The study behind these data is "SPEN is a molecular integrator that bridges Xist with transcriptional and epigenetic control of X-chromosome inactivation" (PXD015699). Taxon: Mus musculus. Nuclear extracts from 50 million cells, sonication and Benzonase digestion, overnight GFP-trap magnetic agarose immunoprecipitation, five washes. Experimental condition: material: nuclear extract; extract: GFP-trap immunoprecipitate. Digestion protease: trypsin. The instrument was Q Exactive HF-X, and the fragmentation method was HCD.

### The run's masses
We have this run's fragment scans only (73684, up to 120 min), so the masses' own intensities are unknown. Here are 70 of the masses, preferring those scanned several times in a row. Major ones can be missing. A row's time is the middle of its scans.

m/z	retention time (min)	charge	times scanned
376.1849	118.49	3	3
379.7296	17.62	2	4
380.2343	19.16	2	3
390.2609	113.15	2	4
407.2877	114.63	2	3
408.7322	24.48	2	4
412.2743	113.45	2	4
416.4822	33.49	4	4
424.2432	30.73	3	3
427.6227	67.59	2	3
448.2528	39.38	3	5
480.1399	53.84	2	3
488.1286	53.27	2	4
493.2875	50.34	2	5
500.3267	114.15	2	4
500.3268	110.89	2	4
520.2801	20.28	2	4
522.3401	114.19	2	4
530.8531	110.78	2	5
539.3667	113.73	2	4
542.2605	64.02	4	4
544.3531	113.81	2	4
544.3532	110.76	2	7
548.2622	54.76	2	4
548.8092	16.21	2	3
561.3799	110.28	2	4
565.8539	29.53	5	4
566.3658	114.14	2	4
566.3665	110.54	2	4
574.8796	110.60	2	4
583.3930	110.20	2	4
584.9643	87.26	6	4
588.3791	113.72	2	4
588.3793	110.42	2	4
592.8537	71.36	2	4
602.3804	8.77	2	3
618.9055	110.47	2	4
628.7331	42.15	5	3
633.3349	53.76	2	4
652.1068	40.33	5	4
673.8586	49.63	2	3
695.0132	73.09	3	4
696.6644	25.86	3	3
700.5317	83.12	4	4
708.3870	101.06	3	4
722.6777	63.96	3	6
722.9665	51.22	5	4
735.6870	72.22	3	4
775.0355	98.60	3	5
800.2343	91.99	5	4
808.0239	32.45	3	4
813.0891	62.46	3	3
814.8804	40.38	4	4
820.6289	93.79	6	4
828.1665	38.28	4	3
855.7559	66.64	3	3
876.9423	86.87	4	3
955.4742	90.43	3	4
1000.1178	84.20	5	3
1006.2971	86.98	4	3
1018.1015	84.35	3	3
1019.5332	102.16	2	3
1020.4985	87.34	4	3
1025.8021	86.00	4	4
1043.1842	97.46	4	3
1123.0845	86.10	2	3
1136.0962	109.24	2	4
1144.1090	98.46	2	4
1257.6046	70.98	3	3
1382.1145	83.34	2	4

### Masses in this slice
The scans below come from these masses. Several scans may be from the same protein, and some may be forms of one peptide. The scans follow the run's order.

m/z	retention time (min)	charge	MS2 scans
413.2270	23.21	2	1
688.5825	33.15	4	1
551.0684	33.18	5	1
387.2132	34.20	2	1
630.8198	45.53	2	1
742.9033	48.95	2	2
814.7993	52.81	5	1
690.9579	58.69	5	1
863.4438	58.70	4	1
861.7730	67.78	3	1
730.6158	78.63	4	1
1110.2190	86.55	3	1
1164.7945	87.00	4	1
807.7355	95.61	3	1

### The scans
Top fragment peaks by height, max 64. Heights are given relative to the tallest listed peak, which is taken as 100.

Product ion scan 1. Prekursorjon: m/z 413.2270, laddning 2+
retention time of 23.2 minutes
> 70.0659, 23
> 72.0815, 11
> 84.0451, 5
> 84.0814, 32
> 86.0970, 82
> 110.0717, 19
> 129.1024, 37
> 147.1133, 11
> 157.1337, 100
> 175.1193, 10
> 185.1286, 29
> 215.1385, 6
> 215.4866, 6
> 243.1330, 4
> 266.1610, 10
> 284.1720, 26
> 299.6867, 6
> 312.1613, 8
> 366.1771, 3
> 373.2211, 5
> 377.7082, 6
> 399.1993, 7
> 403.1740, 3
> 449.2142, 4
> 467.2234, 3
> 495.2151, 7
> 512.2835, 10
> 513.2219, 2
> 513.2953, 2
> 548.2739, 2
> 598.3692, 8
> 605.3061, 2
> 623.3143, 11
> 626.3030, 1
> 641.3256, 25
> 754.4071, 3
Suggested sequence: ALELDHK
Match confidence: firm
Could also be: none close
Labelled peaks: E-H2O immonium at 84.05; K-NH3 immonium at 84.08; L/I immonium at 86.10; H immonium at 110.07; y1-H2O at 129.10; y1 at 147.11; a2 at 157.13; b2 at 185.13; int LE-CO at 215.14; int LE at 243.13; y2-H2O at 266.16; y2 at 284.17; y5-H2O(2+) at 312.16; int LDH at 366.18; y6(2+) at 377.71; y3 at 399.20; y4 at 512.28; y5-H2O at 623.31; y5 at 641.33; y6 at 754.41

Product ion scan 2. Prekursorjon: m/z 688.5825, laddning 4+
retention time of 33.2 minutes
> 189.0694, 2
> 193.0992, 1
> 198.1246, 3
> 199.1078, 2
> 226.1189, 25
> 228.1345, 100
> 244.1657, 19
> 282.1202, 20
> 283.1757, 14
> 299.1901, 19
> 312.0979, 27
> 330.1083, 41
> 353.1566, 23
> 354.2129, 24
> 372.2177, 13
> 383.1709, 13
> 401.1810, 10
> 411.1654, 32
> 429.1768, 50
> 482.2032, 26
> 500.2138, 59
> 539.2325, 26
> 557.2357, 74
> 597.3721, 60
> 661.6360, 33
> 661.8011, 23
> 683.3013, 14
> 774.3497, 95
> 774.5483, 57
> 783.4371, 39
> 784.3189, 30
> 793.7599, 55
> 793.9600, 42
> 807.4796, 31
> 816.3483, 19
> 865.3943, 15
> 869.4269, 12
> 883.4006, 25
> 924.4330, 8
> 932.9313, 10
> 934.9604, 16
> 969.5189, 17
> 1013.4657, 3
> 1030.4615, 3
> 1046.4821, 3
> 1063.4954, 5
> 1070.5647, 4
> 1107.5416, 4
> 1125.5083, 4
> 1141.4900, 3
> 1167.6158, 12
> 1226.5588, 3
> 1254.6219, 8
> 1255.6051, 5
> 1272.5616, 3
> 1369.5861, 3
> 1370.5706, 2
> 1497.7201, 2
Suggested sequence: SGHAWSGTVNQEDKSPTWGEPQKPK
Match confidence: firm
Could also be: none close
Labelled peaks: y2 at 244.17; b3 at 282.12; y5(2+) at 299.19; b4 at 353.16; int PQK at 354.21; b5 at 539.23; y5 at 597.37; y7 at 783.44; b9-H2O at 865.39; y15-NH3(2+) at 869.43; b9 at 883.40; y16(2+) at 934.96; y8 at 969.52; b19(2+) at 1013.47; y9 at 1070.56; b11 at 1125.51; y10 at 1167.62; b13 at 1369.59

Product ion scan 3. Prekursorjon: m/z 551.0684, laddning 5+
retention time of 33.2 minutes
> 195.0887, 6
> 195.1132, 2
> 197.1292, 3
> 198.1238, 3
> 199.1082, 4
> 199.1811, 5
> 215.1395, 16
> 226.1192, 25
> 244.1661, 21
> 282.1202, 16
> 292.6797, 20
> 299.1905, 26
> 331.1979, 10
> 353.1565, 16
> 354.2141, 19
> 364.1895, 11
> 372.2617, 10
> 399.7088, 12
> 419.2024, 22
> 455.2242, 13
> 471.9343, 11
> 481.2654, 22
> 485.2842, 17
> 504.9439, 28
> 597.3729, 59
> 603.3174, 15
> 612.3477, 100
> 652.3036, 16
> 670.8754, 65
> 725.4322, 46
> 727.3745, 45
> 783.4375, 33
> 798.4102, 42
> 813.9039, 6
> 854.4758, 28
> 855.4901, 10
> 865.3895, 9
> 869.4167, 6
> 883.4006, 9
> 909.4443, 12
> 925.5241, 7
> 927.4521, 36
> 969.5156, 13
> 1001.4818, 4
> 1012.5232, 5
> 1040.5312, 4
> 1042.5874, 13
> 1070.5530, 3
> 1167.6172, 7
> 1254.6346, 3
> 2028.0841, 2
Same neutral mass as scan 2, at another charge and at about the same time. Recurring here: scan 2's b9, y2, y5, y5(2+), y7, y8, y9 and y10.
Suggested sequence: SGHAWSGTVNQEDKSPTWGEPQKPK
Match confidence: firm
Could also be: none close
Labelled peaks: y2 at 244.17; b3 at 282.12; y5(2+) at 299.19; b4 at 353.16; int PQK at 354.21; y3 at 372.26; y5 at 597.37; y7 at 783.44; y14(2+) at 813.90; b9-H2O at 865.39; y15-NH3(2+) at 869.42; b9 at 883.40; y8 at 969.52; y9 at 1070.55; y10 at 1167.62; y11 at 1254.63

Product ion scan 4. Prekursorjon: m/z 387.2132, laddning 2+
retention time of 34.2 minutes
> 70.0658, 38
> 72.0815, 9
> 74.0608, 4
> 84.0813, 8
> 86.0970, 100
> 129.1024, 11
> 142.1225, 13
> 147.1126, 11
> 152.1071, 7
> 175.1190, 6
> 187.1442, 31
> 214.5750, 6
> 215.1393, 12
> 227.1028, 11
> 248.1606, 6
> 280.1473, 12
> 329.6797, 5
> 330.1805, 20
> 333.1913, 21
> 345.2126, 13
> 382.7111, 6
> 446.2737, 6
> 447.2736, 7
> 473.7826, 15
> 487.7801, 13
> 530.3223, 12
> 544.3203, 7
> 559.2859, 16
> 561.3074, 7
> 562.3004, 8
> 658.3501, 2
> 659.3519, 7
Suggested sequence: no reliable match

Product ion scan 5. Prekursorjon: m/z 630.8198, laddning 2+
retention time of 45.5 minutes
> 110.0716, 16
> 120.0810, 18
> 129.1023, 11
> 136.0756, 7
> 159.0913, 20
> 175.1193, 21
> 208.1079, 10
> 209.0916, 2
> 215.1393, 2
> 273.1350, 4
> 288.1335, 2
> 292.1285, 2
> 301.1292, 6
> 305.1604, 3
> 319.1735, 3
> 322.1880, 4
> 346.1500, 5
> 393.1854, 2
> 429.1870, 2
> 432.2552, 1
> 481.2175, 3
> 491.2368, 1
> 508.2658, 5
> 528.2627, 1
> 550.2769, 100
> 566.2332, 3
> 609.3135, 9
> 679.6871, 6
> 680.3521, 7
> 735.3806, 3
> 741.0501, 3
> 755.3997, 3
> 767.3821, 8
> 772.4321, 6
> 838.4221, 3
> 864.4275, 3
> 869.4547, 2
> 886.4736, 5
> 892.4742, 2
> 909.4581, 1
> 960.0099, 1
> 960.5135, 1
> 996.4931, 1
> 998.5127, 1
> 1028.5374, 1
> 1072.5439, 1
Suggested sequence: STWNSGPVLGSR
Match confidence: firm
Could also be: none close
Labelled peaks: W immonium at 159.09; y1 at 175.12; y3 at 319.17; y4 at 432.26; y10-NH3(2+) at 528.26; y8-NH3 at 755.40; y8 at 772.43; y9-NH3 at 869.45; y9 at 886.47; y10 at 1072.54

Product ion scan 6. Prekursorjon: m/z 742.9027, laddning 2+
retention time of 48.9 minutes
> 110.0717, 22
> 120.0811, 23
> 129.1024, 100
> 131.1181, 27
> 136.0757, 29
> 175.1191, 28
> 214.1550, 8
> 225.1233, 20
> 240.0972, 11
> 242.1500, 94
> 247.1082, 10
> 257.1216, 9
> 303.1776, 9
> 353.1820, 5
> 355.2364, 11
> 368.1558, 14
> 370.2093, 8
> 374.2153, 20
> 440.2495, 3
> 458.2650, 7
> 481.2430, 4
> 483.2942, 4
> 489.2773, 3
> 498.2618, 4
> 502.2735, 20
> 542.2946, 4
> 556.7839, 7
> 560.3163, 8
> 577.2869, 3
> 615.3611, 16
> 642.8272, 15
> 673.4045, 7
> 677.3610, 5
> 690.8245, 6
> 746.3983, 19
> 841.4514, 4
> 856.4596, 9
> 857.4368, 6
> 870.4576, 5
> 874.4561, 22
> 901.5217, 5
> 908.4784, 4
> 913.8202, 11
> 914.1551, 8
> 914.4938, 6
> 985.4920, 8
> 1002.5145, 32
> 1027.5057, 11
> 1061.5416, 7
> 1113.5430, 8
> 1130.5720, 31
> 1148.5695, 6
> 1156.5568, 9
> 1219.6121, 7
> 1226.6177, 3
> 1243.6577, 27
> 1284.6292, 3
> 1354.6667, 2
Suggested sequence: LQIQQQMLQAQR
Match confidence: firm
Could also be: none close
Labelled peaks: y1 at 175.12; a2 at 214.16; b2-NH3 at 225.12; b2 at 242.15; y2 at 303.18; b3 at 355.24; int QIQ at 370.21; y3 at 374.22; b4 at 483.29; y4 at 502.27; y5 at 615.36; y6 at 746.40; y7-NH3 at 857.44; b7 at 870.46; y7 at 874.46; y8-NH3 at 985.49; y8 at 1002.51; y9-NH3 at 1113.54; y9 at 1130.57; y10 at 1243.66

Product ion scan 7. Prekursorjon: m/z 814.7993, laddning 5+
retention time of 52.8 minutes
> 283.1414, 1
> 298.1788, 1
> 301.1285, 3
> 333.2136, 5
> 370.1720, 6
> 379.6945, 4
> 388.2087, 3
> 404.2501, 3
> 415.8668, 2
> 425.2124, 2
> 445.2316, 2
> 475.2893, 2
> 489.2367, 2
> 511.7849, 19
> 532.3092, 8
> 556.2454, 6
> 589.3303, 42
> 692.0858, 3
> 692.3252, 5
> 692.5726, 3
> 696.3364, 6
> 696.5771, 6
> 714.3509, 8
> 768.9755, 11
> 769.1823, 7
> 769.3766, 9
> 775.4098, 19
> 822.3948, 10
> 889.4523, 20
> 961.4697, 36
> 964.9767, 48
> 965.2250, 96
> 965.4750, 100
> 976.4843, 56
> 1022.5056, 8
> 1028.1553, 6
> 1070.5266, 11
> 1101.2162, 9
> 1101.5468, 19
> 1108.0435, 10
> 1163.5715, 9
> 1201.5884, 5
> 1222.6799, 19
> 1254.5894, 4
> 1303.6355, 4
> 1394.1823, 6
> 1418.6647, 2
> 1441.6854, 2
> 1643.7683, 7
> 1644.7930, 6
Suggested sequence: VNPGTNWGESLKPGPQQNWAHKPQDNNVSNWGGAASVK
Match confidence: good
Could also be: none close
Labelled peaks: int GPQ at 283.14; int WGG at 301.13; y3 at 333.21; int NPGT at 370.17; y8-NH3(2+) at 379.69; y8(2+) at 388.21; y4 at 404.25; y9(2+) at 445.23; y5 at 475.29; y6 at 532.31; y7 at 589.33; y8 at 775.41; y16(2+) at 822.39; y9 at 889.45; y10 at 976.48; y31(3+) at 1101.22; y31(3+) 13C at 1101.55; y13 at 1303.64; y26(2+) at 1394.18; y14 at 1418.66; y16 at 1643.77

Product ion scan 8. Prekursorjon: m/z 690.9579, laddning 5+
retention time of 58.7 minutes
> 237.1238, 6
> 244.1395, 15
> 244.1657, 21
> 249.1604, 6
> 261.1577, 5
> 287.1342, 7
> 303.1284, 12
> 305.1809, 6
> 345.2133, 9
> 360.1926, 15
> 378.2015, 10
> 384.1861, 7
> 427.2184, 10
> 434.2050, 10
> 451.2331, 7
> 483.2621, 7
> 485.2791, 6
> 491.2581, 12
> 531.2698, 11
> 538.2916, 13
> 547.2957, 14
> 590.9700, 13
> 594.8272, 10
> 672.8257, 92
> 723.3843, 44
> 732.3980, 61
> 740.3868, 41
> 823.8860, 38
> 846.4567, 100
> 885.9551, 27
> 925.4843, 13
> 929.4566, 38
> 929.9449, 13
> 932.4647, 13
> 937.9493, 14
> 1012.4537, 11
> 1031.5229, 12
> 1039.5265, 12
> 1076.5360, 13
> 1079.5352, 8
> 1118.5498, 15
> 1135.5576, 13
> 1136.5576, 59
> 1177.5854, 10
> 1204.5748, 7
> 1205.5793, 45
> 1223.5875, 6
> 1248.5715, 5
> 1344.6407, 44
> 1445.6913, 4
Suggested sequence: KRPSAEHSLSIGSLLDISNTPESSIHYGETPK
Match confidence: good
Could also be: none close
Labelled peaks: y2 at 244.17; int SNT at 303.13; y3 at 345.21; b10-H2O(2+) at 538.29; b10(2+) at 547.30; b11-H2O(2+) at 594.83; y12(2+) at 672.83; b14(2+) at 732.40; y15(2+) at 823.89; b16(2+) at 846.46; y17(2+) at 937.95; y9 at 1031.52; y10 at 1118.55; y12 at 1344.64; y13 at 1445.69

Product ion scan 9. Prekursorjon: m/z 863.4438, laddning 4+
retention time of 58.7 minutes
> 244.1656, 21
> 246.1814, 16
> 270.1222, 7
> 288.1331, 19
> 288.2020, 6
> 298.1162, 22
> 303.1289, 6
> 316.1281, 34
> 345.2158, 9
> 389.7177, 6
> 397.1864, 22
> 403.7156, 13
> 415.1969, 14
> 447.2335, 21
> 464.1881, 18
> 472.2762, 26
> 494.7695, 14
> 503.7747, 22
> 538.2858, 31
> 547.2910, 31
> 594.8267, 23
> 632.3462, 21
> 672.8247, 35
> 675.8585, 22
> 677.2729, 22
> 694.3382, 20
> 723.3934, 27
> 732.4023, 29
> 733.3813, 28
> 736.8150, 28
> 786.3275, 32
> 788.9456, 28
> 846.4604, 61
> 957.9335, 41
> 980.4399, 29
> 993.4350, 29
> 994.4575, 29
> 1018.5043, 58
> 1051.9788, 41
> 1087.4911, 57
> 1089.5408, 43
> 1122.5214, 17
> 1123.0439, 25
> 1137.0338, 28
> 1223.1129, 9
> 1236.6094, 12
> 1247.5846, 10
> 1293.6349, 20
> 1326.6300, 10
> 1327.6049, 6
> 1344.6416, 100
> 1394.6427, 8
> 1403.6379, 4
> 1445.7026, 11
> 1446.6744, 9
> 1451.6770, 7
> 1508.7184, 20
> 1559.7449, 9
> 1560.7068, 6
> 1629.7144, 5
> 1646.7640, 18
Same neutral mass as scan 8, in a different charge state and at about the same time. Recurring here: scan 8's b10(2+), b14(2+), b16(2+), y2, y3, y12, y12(2+) and y13.
Suggested sequence: KRPSAEHSLSIGSLLDISNTPESSIHYGETPK
Match confidence: firm
Could also be: none close
Labelled peaks: y2 at 244.17; int SNT at 303.13; y3 at 345.22; b7(2+) at 403.72; b8(2+) at 447.23; b9-H2O(2+) at 494.77; b9(2+) at 503.77; b10-H2O(2+) at 538.29; b10(2+) at 547.29; b11-H2O(2+) at 594.83; b12(2+) at 632.35; y12(2+) at 672.82; b13(2+) at 675.86; y6 at 694.34; b14-H2O(2+) at 723.39; b14(2+) at 732.40; b15(2+) at 788.95; b16(2+) at 846.46; y21(2+) at 1123.04; y23(2+) at 1223.11; y11 at 1247.58; y12-H2O at 1326.63; y12-NH3 at 1327.60; y12 at 1344.64; y13 at 1445.70; y14 at 1559.74; y15 at 1646.76

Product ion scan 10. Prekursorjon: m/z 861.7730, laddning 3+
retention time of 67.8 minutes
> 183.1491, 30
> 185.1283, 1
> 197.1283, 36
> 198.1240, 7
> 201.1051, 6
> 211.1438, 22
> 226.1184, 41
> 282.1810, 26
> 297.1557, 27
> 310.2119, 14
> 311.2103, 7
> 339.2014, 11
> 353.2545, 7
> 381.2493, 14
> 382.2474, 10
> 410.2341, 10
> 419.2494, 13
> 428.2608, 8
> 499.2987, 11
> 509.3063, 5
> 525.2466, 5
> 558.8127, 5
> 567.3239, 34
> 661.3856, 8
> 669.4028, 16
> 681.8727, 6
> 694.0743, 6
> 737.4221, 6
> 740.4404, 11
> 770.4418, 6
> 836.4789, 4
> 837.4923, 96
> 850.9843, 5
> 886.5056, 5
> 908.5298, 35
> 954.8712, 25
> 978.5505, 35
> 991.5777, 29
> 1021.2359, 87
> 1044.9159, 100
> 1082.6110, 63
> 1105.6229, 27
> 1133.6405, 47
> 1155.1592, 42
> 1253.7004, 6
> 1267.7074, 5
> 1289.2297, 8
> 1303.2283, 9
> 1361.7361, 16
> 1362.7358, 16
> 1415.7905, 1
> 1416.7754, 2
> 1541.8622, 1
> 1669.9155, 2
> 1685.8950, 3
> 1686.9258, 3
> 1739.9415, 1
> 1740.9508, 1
Suggested sequence: not identified

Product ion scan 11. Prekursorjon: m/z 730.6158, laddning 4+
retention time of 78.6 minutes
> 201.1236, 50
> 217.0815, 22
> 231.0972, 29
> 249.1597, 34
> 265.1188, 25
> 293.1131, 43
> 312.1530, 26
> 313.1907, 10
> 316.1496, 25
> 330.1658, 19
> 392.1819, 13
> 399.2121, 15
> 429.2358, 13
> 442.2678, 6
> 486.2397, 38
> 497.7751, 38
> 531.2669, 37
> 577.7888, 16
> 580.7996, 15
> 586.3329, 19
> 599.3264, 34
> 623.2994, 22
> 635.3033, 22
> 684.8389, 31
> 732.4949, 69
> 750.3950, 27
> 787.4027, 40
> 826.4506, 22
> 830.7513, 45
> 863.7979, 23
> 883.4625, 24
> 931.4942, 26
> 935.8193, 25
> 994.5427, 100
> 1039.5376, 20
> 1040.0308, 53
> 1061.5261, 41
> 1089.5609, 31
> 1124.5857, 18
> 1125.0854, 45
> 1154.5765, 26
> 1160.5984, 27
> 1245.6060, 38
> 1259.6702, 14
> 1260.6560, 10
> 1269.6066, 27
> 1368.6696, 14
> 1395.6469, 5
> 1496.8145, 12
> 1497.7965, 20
Suggested sequence: TEAQKQIFDVVYEVDGCPANLLSSHR
Match confidence: firm
Could also be: none close
Labelled peaks: int LS at 201.12; b2 at 231.10; int YE-CO at 265.12; int YE at 293.11; int VYE at 392.18; y3 at 399.21; y4 at 486.24; y9(2+) at 497.78; b9(2+) at 531.27; y11(2+) at 577.79; b10(2+) at 580.80; y5 at 599.33; y12(2+) at 635.30; y13(2+) at 684.84; y7 at 826.45; y22(3+) at 830.75; y9 at 994.54; b9 at 1061.53; y11 at 1154.58; b10 at 1160.60; b11 at 1259.67; y12 at 1269.61; y13 at 1368.67

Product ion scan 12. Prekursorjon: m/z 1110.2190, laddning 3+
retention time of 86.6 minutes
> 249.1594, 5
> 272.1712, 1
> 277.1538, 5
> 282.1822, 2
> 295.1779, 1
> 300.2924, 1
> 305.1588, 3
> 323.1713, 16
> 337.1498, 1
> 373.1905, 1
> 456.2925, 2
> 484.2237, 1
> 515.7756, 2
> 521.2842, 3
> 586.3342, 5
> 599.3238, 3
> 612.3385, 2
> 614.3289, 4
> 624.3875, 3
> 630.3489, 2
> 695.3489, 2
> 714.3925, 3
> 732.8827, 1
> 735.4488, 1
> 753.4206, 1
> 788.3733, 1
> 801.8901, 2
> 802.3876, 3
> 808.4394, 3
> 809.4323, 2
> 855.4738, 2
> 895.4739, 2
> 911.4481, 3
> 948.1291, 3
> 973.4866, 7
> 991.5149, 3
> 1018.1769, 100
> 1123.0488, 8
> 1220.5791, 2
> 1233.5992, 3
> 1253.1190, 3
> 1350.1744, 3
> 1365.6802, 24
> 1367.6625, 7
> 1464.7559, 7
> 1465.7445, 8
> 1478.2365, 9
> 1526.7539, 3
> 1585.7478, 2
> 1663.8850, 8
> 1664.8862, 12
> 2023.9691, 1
Suggested sequence: LYPPQPQFLSPDVLMPSMAGEPYRPPGTSR
Match confidence: good
Could also be: none close
Labelled peaks: a2 at 249.16; b2 at 277.15; int PPQ at 323.17; int PQF at 373.19; y9(2+) at 515.78; b5 at 599.32; y6 at 614.33; int PPQPQF at 695.35; y15(2+) at 801.89; y15(2+) 13C at 802.39; y18(2+) at 973.49; y28(3+) at 1018.18; y21(2+) at 1123.05; y23(2+) at 1253.12; y25(2+) at 1365.68; b13-H2O at 1464.76; b13-NH3 at 1465.74; y27(2+) at 1478.24; y28(2+) at 1526.75; y15-NH3 at 1585.75; b18-H2O at 2023.97

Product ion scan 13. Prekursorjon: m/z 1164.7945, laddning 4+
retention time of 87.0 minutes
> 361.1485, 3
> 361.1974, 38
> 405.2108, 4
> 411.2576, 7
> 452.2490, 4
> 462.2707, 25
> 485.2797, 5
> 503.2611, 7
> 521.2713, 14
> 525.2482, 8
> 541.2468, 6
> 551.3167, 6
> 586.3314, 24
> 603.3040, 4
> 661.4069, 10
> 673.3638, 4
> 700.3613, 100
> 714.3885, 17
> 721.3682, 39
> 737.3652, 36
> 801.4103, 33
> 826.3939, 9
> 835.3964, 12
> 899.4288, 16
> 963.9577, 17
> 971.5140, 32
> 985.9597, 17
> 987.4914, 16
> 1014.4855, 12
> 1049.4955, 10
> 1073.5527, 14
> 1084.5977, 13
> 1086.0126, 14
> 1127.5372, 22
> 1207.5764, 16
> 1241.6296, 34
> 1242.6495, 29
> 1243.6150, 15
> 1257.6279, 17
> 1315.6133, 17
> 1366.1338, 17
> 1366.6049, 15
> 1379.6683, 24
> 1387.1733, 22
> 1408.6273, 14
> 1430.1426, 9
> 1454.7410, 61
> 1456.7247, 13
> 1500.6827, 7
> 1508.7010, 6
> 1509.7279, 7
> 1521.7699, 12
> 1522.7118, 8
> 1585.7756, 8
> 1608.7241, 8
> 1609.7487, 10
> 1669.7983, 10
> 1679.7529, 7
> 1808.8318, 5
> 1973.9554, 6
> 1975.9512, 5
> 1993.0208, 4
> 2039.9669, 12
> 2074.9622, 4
Suggested sequence: SPILLHPHWDQDTEQETSELESLYQASLQASSHTAYSDWR
Match confidence: good
Could also be: none close
Labelled peaks: y2 at 361.20; int LYQ at 405.21; b4 at 411.26; b6 at 661.41; b14-H2O(2+) at 826.39; b14(2+) at 835.40; b15(2+) at 899.43; b16(2+) at 963.96; y17(2+) at 985.96; b17(2+) at 1014.49; b18-NH3(2+) at 1049.50; y19(2+) at 1086.01; y12 at 1408.63; y25(2+) at 1430.14; y14 at 1608.72; b14 at 1669.80; y15 at 1679.75

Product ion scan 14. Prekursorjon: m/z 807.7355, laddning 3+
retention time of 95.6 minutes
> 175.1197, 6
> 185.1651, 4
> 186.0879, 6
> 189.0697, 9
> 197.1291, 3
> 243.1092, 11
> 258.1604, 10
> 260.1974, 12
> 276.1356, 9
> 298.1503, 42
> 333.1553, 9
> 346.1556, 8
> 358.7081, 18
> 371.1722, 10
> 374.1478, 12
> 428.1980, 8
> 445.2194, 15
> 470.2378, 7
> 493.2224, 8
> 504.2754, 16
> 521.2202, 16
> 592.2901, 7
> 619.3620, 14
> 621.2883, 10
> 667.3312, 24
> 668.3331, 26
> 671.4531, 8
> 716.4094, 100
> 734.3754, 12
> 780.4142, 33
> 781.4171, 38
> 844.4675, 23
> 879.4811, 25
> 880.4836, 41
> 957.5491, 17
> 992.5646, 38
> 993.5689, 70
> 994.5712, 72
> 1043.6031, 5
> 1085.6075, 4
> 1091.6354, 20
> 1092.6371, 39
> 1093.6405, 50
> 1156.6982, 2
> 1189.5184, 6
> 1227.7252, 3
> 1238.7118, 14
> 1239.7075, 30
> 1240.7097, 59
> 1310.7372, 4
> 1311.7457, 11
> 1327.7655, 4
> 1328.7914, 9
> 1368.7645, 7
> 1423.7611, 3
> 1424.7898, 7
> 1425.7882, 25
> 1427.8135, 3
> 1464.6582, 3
Suggested sequence: LSCQPMLSVDDFQLQPPVTFR
Match confidence: good
Could also be: none close
Labelled peaks: y1 at 175.12; a3 at 276.14; y6(2+) at 358.71; y5 at 619.36; y6 at 716.41; y13(2+) at 781.42; y7 at 844.47; y8 at 957.55; y9 at 1085.61; b11 at 1189.52; b13 at 1464.66
Probable second peptide in the scan: GMGGAFVLVLYDEIK [z=2] - b2 at 189.07; y2 at 260.20; b5 at 374.15; b6 at 521.22; y5 at 667.33; y6 at 780.41; y7 at 879.48; y8 at 992.56; y9 at 1091.64; y10 at 1238.71

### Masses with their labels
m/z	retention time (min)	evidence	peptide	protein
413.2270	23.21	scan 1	ALELDHK	Dnajc7
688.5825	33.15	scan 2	SGHAWSGTVNQEDKSPTWGEPQKPK	Tnrc6c
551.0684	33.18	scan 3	SGHAWSGTVNQEDKSPTWGEPQKPK	Tnrc6c
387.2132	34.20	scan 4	unknown	-
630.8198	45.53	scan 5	STWNSGPVLGSR	Usp54
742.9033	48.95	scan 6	LQIQQQMLQAQR	Tnrc6c
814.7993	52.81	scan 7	VNPGTNWGESLKPGPQQNWAHKPQDNNVSNWGGAASVK	Tnrc6c
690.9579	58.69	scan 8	KRPSAEHSLSIGSLLDISNTPESSIHYGETPK	Ect2
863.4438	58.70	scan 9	KRPSAEHSLSIGSLLDISNTPESSIHYGETPK	Ect2
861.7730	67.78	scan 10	unknown	-
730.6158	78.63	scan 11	TEAQKQIFDVVYEVDGCPANLLSSHR	Ect2
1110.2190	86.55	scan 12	LYPPQPQFLSPDVLMPSMAGEPYRPPGTSR	Usp54
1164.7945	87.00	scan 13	SPILLHPHWDQDTEQETSELESLYQASLQASSHTAYSDWR	Usp54
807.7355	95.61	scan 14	LSCQPMLSVDDFQLQPPVTFR	Npm3

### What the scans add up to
- Scans 2, 3, 6 and 7: 3 peptides of Trinucleotide repeat-containing gene 6C protein (Tnrc6c, Q3UHC0). These scans cover residues 554-578, 649-686 and 1164-1175 of its 1690 residues.
- Scans 5, 12 and 13: 3 peptides of Ubiquitin carboxyl-terminal hydrolase 54 (Usp54, Q8BL06). These scans cover residues 1249-1288, 1377-1406 and 1520-1531 of its 1588 residues.
- Scans 8, 9 and 11: 2 peptides of Protein ECT2 (Ect2, Q07139). These scans cover residues 403-434 and 645-670 of its 913 residues.